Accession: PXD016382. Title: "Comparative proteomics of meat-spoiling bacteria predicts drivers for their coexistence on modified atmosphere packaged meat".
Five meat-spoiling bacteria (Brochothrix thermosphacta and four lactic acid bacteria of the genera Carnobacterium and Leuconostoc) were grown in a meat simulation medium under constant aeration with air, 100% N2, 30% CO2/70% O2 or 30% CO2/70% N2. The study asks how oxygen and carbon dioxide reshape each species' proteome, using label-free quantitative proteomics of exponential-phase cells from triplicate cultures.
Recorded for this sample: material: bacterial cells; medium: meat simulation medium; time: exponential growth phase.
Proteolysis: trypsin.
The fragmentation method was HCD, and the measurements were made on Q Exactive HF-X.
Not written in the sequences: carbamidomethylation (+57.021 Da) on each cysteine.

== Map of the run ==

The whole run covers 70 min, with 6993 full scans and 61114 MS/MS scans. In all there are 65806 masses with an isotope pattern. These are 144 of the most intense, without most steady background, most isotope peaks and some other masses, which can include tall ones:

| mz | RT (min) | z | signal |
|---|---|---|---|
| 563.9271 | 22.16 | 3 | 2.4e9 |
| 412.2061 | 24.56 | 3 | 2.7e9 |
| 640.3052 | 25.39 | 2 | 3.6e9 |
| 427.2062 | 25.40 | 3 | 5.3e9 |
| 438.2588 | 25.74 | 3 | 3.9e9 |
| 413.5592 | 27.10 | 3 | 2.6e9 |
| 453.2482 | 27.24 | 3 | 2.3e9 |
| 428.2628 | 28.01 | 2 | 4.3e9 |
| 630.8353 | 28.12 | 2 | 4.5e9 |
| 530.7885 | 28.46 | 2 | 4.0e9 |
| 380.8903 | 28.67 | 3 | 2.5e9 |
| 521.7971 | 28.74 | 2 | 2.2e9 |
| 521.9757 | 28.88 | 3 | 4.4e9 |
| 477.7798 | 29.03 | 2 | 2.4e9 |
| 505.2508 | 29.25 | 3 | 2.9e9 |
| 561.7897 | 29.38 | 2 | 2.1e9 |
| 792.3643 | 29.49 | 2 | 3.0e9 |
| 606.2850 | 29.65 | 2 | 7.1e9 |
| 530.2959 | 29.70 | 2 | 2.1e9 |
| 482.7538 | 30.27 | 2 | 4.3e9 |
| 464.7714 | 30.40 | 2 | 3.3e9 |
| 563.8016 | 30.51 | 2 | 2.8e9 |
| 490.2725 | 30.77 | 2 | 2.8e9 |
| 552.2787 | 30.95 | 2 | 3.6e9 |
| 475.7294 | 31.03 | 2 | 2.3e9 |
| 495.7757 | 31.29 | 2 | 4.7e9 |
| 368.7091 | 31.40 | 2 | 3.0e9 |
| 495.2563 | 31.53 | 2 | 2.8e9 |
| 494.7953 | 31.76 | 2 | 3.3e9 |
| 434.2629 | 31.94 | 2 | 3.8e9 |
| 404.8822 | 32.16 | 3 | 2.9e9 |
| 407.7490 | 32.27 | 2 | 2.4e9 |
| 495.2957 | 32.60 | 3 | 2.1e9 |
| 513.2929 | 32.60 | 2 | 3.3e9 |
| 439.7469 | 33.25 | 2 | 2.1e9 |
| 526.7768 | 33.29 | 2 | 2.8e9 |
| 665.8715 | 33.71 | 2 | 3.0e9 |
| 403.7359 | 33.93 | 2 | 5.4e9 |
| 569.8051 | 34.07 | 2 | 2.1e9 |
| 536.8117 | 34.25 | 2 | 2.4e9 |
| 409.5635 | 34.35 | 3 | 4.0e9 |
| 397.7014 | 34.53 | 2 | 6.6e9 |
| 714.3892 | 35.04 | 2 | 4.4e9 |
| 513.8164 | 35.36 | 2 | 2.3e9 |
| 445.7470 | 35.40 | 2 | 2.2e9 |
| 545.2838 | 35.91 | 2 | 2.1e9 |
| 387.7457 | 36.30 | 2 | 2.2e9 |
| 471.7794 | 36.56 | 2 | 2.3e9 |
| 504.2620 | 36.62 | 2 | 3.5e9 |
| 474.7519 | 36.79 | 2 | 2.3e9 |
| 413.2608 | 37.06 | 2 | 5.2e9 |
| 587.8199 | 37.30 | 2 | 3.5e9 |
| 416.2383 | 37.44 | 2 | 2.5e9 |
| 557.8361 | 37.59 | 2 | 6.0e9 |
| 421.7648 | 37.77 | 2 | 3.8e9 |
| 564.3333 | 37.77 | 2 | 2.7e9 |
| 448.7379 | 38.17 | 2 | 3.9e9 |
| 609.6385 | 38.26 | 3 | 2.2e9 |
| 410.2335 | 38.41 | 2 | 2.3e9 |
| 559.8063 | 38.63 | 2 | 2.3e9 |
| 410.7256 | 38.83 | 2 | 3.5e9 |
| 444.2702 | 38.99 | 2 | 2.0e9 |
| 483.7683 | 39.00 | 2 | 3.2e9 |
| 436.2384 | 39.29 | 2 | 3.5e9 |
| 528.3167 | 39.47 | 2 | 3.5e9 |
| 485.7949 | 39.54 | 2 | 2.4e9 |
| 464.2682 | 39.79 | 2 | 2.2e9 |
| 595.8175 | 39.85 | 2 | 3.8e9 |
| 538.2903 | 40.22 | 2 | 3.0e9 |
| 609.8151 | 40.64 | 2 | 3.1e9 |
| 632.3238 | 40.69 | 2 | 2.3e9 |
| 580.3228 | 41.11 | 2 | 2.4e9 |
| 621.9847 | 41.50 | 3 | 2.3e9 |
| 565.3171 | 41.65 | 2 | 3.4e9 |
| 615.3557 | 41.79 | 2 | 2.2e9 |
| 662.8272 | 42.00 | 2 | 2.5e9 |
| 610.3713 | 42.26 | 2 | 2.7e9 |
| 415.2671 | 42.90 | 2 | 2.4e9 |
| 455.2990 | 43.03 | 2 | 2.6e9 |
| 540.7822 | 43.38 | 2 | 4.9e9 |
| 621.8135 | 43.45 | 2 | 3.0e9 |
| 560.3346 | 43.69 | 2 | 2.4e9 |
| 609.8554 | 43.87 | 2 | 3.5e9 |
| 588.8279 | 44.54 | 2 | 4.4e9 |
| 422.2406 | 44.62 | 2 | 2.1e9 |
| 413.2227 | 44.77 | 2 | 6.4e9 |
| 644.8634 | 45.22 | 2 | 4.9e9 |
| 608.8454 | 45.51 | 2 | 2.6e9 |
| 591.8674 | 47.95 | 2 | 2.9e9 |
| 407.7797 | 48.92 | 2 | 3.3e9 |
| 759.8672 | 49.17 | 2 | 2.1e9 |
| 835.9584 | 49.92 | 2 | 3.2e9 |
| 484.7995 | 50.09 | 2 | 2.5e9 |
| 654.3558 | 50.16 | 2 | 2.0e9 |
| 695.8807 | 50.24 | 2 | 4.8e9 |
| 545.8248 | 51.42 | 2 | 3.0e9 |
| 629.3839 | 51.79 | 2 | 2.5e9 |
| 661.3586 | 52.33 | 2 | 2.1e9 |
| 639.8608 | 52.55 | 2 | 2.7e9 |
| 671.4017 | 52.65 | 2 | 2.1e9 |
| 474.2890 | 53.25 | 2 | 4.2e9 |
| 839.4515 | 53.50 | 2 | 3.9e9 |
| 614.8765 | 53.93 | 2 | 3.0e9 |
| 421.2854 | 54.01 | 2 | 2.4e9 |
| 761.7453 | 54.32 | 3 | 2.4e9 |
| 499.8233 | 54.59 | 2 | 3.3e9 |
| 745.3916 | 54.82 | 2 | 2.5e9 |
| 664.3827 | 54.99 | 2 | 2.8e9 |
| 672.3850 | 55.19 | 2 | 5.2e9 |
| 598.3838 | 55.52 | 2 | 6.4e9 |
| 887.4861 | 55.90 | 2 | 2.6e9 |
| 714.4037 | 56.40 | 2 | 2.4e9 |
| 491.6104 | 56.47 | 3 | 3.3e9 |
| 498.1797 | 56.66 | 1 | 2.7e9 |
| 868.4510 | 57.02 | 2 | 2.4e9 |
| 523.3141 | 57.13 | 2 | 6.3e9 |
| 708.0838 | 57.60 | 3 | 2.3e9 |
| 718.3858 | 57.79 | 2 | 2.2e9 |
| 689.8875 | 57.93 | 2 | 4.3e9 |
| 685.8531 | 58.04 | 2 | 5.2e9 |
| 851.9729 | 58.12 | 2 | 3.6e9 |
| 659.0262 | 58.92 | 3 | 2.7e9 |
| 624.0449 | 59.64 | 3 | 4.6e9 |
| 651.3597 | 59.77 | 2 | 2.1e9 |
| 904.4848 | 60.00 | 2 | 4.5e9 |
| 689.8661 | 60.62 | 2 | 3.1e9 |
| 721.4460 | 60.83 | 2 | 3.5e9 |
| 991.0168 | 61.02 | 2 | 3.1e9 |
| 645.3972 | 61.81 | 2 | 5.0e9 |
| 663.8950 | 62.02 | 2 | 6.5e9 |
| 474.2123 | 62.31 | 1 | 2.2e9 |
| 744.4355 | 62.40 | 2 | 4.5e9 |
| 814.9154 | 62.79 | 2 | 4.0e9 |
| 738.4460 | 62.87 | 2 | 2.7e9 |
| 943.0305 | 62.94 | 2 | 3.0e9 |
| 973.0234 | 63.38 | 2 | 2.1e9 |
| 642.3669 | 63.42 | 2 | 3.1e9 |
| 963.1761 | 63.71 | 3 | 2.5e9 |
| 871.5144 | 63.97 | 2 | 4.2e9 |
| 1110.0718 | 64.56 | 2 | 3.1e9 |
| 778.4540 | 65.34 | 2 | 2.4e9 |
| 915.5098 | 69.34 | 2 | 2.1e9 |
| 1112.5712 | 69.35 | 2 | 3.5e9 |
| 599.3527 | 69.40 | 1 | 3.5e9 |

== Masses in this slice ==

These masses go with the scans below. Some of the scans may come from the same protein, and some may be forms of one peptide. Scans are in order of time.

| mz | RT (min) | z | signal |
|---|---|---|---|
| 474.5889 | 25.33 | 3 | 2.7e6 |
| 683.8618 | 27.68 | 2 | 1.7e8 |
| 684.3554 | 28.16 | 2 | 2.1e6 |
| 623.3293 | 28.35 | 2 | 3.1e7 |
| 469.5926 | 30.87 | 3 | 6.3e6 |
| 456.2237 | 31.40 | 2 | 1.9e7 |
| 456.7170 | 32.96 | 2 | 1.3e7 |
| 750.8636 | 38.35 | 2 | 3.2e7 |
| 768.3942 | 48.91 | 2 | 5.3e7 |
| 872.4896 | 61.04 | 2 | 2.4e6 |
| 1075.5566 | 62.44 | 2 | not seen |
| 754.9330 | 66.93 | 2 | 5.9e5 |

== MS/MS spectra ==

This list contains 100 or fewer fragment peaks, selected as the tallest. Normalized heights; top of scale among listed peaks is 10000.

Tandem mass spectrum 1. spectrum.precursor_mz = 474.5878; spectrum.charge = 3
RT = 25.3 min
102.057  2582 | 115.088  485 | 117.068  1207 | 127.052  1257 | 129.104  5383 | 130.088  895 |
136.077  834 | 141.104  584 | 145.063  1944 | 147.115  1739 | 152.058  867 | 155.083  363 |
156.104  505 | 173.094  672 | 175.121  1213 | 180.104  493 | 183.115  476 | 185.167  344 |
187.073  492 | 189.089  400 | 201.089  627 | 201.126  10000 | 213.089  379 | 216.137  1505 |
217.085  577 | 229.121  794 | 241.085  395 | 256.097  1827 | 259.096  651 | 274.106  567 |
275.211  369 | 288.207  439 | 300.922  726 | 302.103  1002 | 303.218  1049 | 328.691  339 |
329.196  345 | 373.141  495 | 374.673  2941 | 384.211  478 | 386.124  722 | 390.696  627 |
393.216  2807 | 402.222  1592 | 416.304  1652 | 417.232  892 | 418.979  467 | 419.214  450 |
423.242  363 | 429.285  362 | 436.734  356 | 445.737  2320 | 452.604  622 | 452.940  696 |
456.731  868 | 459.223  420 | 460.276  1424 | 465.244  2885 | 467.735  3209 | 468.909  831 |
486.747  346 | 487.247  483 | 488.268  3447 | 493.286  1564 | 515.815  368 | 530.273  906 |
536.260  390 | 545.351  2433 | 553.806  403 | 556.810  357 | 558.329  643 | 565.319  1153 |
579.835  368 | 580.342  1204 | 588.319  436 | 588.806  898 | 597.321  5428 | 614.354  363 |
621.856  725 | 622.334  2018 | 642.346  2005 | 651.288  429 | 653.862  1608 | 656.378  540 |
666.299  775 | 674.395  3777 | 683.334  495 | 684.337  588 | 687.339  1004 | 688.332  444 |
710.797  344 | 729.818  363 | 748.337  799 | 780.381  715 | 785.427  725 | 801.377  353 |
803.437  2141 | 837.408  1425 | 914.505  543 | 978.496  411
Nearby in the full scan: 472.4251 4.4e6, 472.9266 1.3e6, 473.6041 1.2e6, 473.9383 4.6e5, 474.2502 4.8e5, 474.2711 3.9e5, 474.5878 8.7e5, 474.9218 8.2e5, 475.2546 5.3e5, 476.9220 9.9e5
Candidate: DISKENIEAM[Oxidation]KK - 0.99
Protein: Uncharacterized protein (CKN69_03355, A0A2R7ZR26)
Fragment assignments: 102.057 E immonium; 129.104 y1-H2O+; 130.088 y1-NH3+; 147.115 y1+; 201.126 a2+; 229.121 b2+; 275.211 y2+; 429.285 y4-CH4SO+; 459.223 internal SKEN; 468.909 precursor-NH3+++; 493.286 y4+; 553.806 y9++; 558.329 y5-CH4SO+; 565.319 y10-CH4SO++; 588.319 y10-H2O++; 588.806 y10-NH3++; 597.321 y10++; 622.334 y5+; 653.862 y11++; 687.339 b6+; 914.505 y8-CH4SO+; 978.496 y8+

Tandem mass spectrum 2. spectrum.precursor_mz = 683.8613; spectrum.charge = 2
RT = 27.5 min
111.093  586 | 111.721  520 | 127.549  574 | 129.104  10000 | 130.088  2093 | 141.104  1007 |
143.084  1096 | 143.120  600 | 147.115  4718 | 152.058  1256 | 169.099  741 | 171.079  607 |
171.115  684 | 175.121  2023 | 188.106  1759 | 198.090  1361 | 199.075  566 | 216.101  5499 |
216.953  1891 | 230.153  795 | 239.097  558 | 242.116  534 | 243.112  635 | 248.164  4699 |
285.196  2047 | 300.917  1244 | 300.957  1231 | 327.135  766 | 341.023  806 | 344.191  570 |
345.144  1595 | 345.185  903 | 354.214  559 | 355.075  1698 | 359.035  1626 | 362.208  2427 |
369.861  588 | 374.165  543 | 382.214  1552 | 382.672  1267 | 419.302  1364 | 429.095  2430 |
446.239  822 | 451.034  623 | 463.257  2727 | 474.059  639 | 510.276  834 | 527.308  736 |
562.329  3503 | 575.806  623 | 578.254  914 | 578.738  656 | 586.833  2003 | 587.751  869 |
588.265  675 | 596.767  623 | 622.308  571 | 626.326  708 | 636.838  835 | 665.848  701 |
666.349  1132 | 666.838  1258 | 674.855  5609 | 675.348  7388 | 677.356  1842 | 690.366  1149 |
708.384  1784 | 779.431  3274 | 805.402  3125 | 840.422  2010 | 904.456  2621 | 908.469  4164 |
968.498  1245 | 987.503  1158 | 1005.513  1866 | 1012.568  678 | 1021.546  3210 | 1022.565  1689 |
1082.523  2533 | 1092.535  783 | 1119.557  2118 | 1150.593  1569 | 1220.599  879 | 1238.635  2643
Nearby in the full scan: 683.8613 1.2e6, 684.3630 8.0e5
Candidate: KGVNQYDVTNTK - 0.99
Protein: Uncharacterized protein (CKN69_03355, A0A2R7ZR26)
Fragment assignments: 129.104 y1-H2O+; 130.088 y1-NH3+; 147.115 y1+; 169.099 b2-NH3+; 230.153 y2-H2O+; 248.164 y2+; 285.196 b3+; 345.185 y3-NH3+; 362.208 y3+; 382.214 b4-NH3+; 463.257 y4+; 510.276 b5-NH3+; 562.329 y5+; 674.855 precursor-H2O++; 675.348 precursor-NH3++; 677.356 y6+; 690.366 b6+; 805.402 b7+; 840.422 y7+; 904.456 b8+; 987.503 b9-H2O+; 1005.513 b9+; 1082.523 y9+; 1119.557 b10+; 1220.599 b11+

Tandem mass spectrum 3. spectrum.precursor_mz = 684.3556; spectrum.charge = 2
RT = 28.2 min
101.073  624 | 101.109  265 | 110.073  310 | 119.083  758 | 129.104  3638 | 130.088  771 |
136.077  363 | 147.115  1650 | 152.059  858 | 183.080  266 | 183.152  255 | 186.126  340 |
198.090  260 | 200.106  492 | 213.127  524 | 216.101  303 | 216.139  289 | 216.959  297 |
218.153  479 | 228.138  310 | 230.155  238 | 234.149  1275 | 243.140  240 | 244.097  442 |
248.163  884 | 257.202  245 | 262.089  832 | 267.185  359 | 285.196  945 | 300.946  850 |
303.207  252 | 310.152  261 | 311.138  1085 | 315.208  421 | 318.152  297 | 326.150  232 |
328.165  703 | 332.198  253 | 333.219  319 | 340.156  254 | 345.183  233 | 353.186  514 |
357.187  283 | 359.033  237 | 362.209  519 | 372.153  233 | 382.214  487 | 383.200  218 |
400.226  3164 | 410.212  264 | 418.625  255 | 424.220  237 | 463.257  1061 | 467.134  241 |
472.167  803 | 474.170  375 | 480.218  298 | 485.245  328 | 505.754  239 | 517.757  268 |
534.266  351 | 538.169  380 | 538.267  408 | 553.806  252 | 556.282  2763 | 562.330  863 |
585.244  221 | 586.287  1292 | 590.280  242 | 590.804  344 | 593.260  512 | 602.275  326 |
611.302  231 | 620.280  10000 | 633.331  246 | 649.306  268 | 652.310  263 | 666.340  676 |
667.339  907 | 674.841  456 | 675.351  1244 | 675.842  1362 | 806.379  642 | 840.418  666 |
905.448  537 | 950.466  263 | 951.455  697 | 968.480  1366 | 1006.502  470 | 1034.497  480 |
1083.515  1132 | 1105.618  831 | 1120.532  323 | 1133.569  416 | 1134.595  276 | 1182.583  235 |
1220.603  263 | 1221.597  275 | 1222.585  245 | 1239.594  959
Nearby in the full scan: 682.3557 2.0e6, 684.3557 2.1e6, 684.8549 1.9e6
Compared with scan 2, this peptide measures about 0.99 Da heavier. The peaks in common include that scan's b3+, y1+, y2+, y3+, y4+, y5+ and y7+. Moved by the same mass: that scan's b7+ to 806.379, b8+ to 905.448, b9+ to 1006.502, b10+ to 1120.532, b11+ to 1221.597.
Candidate: KGVN[Deamidated]QYDVTNTK - 0.99
Protein: Uncharacterized protein (CKN69_03355, A0A2R7ZR26)
Fragment assignments: 101.073 Q immonium; 101.109 a1+; 129.104 y1-H2O+; 130.088 y1-NH3+; 136.077 Y immonium; 147.115 y1+; 186.126 b2+; 230.155 y2-H2O+; 248.163 y2+; 257.202 a3+; 267.185 b3-H2O+; 285.196 b3+; 345.183 y3-NH3+; 362.209 y3+; 382.214 b4-H2O+; 383.200 b4-NH3+; 400.226 b4+; 463.257 y4+; 562.330 y5+; 611.302 b11++; 675.351 precursor-H2O++; 675.842 precursor-NH3++; 806.379 b7+; 840.418 y7+; 905.448 b8+; 950.466 y8-H2O+; 951.455 y8-NH3+; 968.480 y8+; 1006.502 b9+; 1083.515 y9+; 1120.532 b10+; 1182.583 y10+; 1221.597 b11+; 1222.585 y11-NH3+; 1239.594 y11+

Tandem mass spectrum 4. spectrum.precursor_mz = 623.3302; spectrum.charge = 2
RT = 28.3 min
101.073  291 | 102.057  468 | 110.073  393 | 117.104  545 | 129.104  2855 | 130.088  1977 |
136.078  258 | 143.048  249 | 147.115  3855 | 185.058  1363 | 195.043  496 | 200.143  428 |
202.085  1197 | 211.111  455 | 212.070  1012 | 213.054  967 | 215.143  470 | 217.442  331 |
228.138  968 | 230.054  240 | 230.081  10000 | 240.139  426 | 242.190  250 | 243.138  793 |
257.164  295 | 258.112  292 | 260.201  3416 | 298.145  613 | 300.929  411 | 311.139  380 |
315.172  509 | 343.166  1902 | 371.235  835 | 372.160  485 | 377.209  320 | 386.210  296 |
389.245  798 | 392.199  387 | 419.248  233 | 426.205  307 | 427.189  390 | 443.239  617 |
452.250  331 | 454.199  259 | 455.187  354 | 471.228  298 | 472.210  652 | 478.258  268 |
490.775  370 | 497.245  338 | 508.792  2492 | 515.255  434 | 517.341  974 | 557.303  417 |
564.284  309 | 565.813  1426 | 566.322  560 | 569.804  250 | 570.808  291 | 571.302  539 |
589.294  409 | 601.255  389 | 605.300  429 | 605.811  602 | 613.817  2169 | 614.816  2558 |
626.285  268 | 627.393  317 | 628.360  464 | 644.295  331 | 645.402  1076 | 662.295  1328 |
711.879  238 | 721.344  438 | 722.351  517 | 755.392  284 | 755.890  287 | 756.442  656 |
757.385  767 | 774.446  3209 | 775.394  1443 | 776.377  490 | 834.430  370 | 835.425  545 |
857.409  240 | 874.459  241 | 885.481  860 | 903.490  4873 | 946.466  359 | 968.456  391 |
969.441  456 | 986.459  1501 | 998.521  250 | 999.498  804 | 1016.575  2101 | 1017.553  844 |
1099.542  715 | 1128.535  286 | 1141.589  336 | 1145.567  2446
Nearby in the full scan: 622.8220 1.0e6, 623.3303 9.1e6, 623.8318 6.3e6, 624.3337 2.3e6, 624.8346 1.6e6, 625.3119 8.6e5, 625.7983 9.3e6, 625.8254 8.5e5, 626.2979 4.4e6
Candidate: DNLEEQKELK - 0.99
Protein: Uncharacterized protein (CKN69_03355, A0A2R7ZR26)
Fragment assignments: 101.073 Q immonium; 102.057 E immonium; 129.104 y1-H2O+; 130.088 y1-NH3+; 147.115 y1+; 200.143 internal NL-CO; 202.085 a2+; 212.070 b2-H2O+; 213.054 b2-NH3+; 215.143 internal LE-CO; 228.138 internal NL; 230.081 b2+; 242.190 y2-H2O+; 243.138 internal LE; 257.164 internal QK; 258.112 internal EQ; 260.201 y2+; 315.172 a3+; 343.166 b3+; 371.235 y3-H2O+; 386.210 internal EQK; 389.245 y3+; 443.239 y7-H2O++; 452.250 y7++; 454.199 b4-H2O+; 455.187 b4-NH3+; 472.210 b4+; 508.792 y8++; 515.255 internal EEQK; 517.341 y4+; 557.303 y9-NH3++; 565.813 y9++; 601.255 b5+; 614.816 precursor-NH3++; 627.393 y5-H2O+; 645.402 y5+; 756.442 y6-H2O+; 774.446 y6+; 857.409 b7+; 885.481 y7-H2O+; 903.490 y7+; 986.459 b8+; 1016.575 y8+; 1099.542 b9+

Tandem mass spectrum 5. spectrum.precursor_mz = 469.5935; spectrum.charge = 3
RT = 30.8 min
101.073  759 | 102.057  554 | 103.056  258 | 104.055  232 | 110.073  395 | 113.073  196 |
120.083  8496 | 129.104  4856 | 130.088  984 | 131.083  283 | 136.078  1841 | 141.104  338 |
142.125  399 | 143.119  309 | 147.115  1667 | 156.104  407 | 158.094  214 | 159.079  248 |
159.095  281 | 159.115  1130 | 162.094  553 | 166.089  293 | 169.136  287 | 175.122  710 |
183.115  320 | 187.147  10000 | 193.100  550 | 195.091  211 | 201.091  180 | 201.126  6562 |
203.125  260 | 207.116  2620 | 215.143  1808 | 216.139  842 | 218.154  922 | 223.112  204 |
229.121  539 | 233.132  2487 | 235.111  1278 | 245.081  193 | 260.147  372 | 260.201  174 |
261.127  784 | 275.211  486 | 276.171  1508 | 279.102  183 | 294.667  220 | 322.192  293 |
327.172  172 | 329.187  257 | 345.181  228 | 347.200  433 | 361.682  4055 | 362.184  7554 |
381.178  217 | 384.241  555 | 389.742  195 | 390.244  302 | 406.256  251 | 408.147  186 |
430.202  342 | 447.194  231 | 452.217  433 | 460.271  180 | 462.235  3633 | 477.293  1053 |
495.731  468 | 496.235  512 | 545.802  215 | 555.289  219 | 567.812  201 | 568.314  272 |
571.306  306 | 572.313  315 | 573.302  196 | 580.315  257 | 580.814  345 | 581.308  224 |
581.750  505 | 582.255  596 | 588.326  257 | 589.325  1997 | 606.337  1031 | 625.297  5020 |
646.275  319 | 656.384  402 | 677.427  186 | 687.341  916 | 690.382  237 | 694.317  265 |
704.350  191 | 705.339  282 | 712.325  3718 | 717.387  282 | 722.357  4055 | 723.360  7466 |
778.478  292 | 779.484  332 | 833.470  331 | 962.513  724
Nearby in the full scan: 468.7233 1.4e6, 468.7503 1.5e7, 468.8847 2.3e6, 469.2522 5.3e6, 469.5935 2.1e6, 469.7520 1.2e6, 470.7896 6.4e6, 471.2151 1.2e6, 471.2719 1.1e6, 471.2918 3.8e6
Candidate: DISKENIEAMKK selected as M+1 - 0.99
Protein: Uncharacterized protein (CKN69_03355, A0A2R7ZR26)
Fragment assignments: 102.057 E immonium; 104.055 M immonium; 129.104 y1-H2O+; 130.088 y1-NH3+; 147.115 y1+; 201.126 a2+; 229.121 b2+; 275.211 y2+; 294.667 y5-H2O++; 406.256 y3+; 477.293 y4+; 555.289 b5-H2O+; 573.302 b5+; 580.315 y10-H2O++; 580.814 y10-NH3++; 588.326 y5-H2O+; 589.325 y10++; 606.337 y5+; 687.341 b6+; 833.470 y7+; 962.513 y8+

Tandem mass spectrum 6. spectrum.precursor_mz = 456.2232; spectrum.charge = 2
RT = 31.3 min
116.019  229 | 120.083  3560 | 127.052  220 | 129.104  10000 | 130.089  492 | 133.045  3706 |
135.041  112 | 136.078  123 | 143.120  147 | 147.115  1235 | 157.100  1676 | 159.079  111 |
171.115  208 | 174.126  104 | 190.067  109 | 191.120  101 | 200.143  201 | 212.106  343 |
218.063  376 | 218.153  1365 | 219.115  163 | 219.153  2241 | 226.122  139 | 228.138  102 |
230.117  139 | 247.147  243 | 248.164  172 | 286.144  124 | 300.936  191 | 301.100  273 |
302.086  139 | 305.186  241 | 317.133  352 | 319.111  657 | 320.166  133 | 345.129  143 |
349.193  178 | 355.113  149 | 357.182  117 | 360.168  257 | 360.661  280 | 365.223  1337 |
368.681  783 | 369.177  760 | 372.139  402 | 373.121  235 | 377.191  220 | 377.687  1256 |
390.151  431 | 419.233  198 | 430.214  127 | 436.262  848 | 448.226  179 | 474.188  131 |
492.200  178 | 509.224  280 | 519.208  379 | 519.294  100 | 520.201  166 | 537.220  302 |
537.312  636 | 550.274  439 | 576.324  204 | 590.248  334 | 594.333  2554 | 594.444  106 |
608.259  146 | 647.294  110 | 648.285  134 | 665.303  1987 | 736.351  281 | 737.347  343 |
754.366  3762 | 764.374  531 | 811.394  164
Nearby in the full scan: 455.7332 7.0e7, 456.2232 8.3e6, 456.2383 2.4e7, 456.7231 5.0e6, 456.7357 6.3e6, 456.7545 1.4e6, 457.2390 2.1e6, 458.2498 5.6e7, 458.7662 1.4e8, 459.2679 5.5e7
Candidate: FVDMNGTK - 0.99
Protein: Uncharacterized protein (CKN69_03355, A0A2R7ZR26)
Fragment assignments: 120.083 F immonium; 129.104 y1-H2O+; 130.089 y1-NH3+; 147.115 y1+; 219.153 a2+; 247.147 b2+; 248.164 y2+; 305.186 y3+; 419.233 y4+; 550.274 y5+; 647.294 y6-H2O+; 665.303 y6+; 764.374 y7+
Probable second peptide in the scan: GVCGTAFAK/2 at m/z 455.73, with 157.100 b2+; 218.153 y2+; 317.133 b3+; 365.223 y3+; 436.262 y4+; 537.312 y5+; 594.333 y6+; 754.366 y7+

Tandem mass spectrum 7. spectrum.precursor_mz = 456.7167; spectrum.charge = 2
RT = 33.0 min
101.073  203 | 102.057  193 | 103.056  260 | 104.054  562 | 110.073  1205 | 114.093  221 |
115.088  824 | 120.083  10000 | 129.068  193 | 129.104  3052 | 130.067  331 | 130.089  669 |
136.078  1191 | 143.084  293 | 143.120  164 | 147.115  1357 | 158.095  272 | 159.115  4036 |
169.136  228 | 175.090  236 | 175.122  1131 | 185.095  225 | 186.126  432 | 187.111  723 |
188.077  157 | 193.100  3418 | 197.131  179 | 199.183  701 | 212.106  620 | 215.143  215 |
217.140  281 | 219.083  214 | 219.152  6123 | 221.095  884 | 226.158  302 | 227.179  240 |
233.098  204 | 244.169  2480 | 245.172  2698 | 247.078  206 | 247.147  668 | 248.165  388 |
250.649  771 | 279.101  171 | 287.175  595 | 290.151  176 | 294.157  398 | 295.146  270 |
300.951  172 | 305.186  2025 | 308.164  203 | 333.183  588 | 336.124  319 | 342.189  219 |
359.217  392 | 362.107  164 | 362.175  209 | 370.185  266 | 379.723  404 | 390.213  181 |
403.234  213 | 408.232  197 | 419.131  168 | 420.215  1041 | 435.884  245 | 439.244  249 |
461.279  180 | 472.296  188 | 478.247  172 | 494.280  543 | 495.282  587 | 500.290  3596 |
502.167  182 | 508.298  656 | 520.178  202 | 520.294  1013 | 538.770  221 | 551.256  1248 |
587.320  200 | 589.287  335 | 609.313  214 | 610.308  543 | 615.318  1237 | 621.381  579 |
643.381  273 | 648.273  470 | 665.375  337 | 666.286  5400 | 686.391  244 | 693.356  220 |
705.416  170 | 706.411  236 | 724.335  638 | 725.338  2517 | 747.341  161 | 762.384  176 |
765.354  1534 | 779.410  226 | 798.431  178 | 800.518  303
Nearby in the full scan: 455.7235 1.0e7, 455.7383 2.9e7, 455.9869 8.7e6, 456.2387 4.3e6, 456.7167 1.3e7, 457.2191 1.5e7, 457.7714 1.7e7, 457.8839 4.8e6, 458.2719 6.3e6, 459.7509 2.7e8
Relative to scan 6, this peptide measures about 0.99 Da heavier. Recurring here: that scan's b2+, y1+, y2+ and y3+. Moved by the same mass: that scan's y4+ to 420.215, y5+ to 551.256, y6+ to 666.286, y7+ to 765.354.
Candidate: FVDMN[Deamidated]GTK - 0.99
Protein: Uncharacterized protein (CKN69_03355, A0A2R7ZR26)
Fragment assignments: 104.054 M immonium; 120.083 F immonium; 129.104 y1-H2O+; 130.089 y1-NH3+; 147.115 y1+; 219.152 a2+; 247.147 b2+; 248.165 y2+; 287.175 y3-H2O+; 305.186 y3+; 362.107 internal DMN[Deamidated]; 362.175 b3+; 419.131 internal DMN[Deamidated]G; 420.215 y4+; 551.256 y5+; 648.273 y6-H2O+; 666.286 y6+; 747.341 y7-H2O+; 765.354 y7+

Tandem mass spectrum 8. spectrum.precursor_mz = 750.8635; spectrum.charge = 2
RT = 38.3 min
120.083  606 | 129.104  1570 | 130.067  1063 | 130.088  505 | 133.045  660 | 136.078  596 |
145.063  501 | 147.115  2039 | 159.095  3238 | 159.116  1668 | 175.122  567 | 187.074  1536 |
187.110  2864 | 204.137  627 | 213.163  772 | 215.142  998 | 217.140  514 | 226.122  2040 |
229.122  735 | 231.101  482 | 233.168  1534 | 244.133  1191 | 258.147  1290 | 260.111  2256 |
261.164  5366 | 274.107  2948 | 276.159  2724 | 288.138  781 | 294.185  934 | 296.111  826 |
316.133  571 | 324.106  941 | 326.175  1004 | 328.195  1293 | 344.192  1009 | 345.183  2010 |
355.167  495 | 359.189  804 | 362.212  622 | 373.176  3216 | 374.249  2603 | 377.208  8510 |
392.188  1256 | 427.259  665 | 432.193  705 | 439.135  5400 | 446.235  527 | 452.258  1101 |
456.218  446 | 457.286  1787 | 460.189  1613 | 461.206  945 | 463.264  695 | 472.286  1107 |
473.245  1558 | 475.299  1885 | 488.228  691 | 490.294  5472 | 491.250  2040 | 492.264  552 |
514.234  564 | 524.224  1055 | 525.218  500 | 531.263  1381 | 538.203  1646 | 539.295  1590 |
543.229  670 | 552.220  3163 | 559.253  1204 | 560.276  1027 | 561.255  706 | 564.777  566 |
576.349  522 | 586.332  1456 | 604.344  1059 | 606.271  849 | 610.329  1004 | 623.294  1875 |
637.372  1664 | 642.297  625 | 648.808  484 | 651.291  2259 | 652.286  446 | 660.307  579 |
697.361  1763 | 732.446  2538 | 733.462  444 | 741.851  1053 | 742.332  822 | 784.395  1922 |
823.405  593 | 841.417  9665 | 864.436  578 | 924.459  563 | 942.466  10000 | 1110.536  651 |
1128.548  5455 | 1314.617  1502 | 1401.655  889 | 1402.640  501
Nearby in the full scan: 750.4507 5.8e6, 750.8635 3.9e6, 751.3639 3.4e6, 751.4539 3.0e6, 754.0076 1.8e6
Candidate: VSGEWTGSSASGTFK - 0.99
Protein: Uncharacterized protein (CKN69_03355, A0A2R7ZR26)
Fragment assignments: 120.083 F immonium; 129.104 y1-H2O+; 130.088 y1-NH3+; 147.115 y1+; 159.095 W immonium; 159.116 a2+; 187.110 b2+; 226.122 b3-H2O+; 244.133 b3+; 274.107 internal SGE; 294.185 y2+; 345.183 a4+; 355.167 b4-H2O+; 373.176 b4+; 432.193 internal WTGS; 452.258 y4+; 460.189 internal SGEW; 531.263 a5+; 539.295 y5+; 559.253 b5+; 564.777 y11++; 610.329 y6+; 642.297 b6-H2O+; 648.808 y13-H2O++; 660.307 b6+; 697.361 y7+; 741.851 precursor-H2O++; 784.395 y8+; 823.405 y9-H2O+; 841.417 y9+; 924.459 y10-H2O+; 942.466 y10+; 1110.536 y11-H2O+; 1128.548 y11+; 1314.617 y13+; 1401.655 y14+

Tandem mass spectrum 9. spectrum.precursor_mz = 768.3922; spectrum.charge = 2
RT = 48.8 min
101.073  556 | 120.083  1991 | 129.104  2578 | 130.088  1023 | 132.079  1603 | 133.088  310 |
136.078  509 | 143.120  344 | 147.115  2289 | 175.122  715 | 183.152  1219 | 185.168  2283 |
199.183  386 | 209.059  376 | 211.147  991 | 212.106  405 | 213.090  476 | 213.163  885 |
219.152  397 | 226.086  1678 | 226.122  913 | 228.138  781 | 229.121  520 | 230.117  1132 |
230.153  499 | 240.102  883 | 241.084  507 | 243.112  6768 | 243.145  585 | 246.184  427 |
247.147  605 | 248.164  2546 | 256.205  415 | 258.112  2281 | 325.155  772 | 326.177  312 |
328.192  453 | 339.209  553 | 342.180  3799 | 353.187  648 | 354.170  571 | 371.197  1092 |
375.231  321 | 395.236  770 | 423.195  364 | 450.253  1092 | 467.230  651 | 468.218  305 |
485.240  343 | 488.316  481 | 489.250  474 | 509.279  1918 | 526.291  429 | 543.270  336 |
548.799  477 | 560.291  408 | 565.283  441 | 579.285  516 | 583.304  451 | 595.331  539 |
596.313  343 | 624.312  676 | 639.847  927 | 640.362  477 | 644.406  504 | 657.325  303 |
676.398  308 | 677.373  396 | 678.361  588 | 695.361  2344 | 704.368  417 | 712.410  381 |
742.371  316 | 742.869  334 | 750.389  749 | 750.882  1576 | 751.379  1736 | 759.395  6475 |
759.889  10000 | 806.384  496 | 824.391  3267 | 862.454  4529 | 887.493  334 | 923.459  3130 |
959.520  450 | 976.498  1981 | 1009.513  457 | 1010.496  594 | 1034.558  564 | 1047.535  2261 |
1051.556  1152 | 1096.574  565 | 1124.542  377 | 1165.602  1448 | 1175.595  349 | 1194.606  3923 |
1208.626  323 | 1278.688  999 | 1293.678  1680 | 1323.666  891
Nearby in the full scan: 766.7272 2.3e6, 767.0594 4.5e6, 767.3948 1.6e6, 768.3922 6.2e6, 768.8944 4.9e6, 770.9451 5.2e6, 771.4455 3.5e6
Candidate: NQVFANPSLDFQR - 0.99
Protein: Uncharacterized protein (CKN69_03355, A0A2R7ZR26)
Fragment assignments: 101.073 Q immonium; 120.083 F immonium; 175.122 y1+; 226.086 b2-NH3+; 243.112 b2+; 325.155 b3-NH3+; 342.180 b3+; 450.253 y3+; 489.250 b4+; 560.291 b5+; 565.283 y4+; 678.361 y5+; 759.395 precursor-H2O++; 862.454 y7+; 976.498 y8+; 1047.535 y9+; 1194.606 y10+; 1293.678 y11+

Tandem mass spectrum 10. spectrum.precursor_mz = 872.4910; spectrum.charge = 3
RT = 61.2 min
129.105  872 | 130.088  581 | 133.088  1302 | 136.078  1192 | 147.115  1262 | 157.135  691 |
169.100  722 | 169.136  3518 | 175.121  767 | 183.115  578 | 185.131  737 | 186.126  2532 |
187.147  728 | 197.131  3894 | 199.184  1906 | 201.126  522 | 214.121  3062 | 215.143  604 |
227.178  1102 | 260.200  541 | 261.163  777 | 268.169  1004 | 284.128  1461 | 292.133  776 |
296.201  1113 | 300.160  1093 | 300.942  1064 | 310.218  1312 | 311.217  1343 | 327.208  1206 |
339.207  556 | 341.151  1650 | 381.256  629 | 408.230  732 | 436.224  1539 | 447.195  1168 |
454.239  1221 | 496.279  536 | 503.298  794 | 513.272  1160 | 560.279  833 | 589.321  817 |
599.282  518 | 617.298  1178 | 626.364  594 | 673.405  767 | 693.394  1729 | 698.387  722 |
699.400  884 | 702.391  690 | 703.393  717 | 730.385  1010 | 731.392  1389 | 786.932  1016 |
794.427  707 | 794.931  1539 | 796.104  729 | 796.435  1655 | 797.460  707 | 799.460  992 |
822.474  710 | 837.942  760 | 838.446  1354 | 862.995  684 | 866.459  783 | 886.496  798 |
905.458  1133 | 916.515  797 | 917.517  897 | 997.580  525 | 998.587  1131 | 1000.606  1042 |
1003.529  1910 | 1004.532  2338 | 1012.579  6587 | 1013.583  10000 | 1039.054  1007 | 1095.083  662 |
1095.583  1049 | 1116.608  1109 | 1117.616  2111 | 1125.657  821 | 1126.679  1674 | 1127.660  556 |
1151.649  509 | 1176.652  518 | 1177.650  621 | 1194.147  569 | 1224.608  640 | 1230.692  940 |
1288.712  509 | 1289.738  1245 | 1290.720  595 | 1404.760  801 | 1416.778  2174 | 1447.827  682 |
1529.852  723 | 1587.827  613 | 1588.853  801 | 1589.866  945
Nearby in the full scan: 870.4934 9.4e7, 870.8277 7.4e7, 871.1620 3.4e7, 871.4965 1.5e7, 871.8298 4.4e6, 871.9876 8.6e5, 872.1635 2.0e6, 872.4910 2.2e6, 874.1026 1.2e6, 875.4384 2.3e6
Candidate: unassigned

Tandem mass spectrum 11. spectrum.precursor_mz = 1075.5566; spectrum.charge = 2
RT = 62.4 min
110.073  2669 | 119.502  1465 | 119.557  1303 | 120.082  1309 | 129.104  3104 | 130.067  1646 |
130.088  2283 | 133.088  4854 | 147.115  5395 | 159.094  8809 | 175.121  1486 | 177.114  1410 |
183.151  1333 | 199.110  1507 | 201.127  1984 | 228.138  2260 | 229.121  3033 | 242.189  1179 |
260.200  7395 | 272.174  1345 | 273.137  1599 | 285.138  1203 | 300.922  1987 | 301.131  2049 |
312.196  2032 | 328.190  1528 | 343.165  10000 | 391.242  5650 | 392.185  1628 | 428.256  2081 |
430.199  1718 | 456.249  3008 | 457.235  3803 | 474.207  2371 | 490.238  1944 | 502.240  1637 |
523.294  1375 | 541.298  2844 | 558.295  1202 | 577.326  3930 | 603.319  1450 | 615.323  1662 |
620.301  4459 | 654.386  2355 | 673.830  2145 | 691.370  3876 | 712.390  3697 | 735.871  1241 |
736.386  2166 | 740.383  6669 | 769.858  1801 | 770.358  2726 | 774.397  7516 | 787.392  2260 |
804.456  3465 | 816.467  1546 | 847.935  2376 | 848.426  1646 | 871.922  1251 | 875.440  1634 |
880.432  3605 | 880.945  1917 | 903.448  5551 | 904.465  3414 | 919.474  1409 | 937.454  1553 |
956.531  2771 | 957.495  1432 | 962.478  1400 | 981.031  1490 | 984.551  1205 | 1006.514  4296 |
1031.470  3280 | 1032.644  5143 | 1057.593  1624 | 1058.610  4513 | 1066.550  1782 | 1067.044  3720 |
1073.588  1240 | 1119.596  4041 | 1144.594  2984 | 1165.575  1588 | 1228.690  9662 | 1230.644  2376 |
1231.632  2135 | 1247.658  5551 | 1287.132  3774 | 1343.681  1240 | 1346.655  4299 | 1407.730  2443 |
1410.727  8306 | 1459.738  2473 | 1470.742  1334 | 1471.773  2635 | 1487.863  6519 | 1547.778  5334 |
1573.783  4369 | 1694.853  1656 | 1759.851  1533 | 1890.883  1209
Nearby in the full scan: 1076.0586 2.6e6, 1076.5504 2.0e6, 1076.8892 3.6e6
Candidate: LNDLFHYQLSDINWMLK - 0.99
Protein: Uncharacterized protein (CKN69_03355, A0A2R7ZR26)
Fragment assignments: 110.073 H immonium; 120.082 F immonium; 129.104 y1-H2O+; 130.088 y1-NH3+; 147.115 y1+; 159.094 W immonium; 201.127 internal LS; 228.138 b2+; 229.121 internal DL; 242.189 y2-H2O+; 260.200 y2+; 273.137 internal HY-CO; 285.138 internal FH; 301.131 internal HY; 343.165 b3+; 391.242 y3+; 428.256 a4+; 430.199 internal SDIN; 456.249 b4+; 490.238 internal NDLF; 577.326 y4+; 603.319 b5+; 615.323 y10-H2O++; 673.830 b11++; 691.370 y5+; 712.390 a6+; 740.383 b6+; 774.397 y12++; 787.392 b13++; 804.456 y6+; 847.935 y13++; 871.922 b14-NH3++; 880.432 b14++; 903.448 b7+; 904.465 y14++; 919.474 y7+; 937.454 b15-NH3++; 1006.514 y8+; 1066.550 precursor-H2O++; 1067.044 precursor-NH3++; 1119.596 y9+; 1144.594 b9+; 1230.644 y10-NH3+; 1231.632 b10+; 1247.658 y10+; 1346.655 b11+; 1410.727 y11+; 1459.738 b12+; 1547.778 y12+; 1573.783 b13+; 1694.853 y13+; 1759.851 b14+; 1890.883 b15+

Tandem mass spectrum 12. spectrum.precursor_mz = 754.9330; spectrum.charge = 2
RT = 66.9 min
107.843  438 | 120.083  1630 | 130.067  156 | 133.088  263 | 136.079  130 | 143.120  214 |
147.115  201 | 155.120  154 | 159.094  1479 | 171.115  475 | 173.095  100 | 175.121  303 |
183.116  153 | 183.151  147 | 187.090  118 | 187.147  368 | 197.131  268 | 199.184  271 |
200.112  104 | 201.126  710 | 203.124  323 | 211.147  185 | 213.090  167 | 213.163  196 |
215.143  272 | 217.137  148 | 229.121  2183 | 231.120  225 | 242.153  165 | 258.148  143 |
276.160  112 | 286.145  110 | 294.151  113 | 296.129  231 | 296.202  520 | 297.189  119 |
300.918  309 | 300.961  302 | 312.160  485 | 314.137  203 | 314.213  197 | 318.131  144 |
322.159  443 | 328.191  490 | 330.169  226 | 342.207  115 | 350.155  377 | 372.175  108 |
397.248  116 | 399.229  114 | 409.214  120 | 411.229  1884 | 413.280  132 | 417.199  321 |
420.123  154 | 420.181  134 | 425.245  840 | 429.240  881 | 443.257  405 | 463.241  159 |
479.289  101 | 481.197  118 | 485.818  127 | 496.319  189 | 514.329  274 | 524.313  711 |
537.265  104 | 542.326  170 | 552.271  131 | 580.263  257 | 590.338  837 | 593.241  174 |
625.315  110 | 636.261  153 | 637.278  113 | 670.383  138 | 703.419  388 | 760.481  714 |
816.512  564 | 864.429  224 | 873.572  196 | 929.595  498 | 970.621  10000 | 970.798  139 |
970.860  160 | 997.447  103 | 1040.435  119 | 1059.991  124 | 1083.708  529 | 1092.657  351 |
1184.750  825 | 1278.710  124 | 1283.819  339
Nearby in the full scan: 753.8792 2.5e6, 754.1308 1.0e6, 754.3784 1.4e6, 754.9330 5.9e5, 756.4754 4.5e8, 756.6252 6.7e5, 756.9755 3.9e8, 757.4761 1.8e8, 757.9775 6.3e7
Candidate: VMWYIILPQAFK - 0.99
Protein: Amino acid ABC transporter permease (MX635_10330, A0AAW8RAU6)
Fragment assignments: 120.083 F immonium; 136.079 Y immonium; 147.115 y1+; 159.094 W immonium; 203.124 a2+; 231.120 b2+; 417.199 b3+; 552.271 a4+; 580.263 b4+; 590.338 y5+; 703.419 y6+; 816.512 y7+; 929.595 y8+; 1092.657 y9+; 1278.710 y10+

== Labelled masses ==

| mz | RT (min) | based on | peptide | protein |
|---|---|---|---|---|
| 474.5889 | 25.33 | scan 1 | DISKENIEAM[Oxidation]KK | Uncharacterized protein (A0A2R7ZR26) |
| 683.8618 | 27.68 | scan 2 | KGVNQYDVTNTK | Uncharacterized protein (A0A2R7ZR26) |
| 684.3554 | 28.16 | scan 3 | KGVN[Deamidated]QYDVTNTK | Uncharacterized protein (A0A2R7ZR26) |
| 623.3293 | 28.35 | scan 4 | DNLEEQKELK | Uncharacterized protein (A0A2R7ZR26) |
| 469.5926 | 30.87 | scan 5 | DISKENIEAMKK selected as M+1 | Uncharacterized protein (A0A2R7ZR26) |
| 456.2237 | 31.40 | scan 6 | FVDMNGTK | Uncharacterized protein (A0A2R7ZR26) |
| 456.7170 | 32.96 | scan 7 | FVDMN[Deamidated]GTK | Uncharacterized protein (A0A2R7ZR26) |
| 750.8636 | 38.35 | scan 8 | VSGEWTGSSASGTFK | Uncharacterized protein (A0A2R7ZR26) |
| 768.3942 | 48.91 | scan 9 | NQVFANPSLDFQR | Uncharacterized protein (A0A2R7ZR26) |
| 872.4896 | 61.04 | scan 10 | unknown | - |
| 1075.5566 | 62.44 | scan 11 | LNDLFHYQLSDINWMLK | Uncharacterized protein (A0A2R7ZR26) |
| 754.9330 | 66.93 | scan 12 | VMWYIILPQAFK | Amino acid ABC transporter permease (A0AAW8RAU6) |

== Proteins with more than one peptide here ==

- Scans 1, 2, 3, 4, 5, 6, 7, 8, 9 and 11: 7 peptides of Uncharacterized protein (CKN69_03355, A0A2R7ZR26). These scans cover residues 6-15, 98-112, 124-131, 144-155, 164-175, 208-224 and 232-244 of its 245 residues.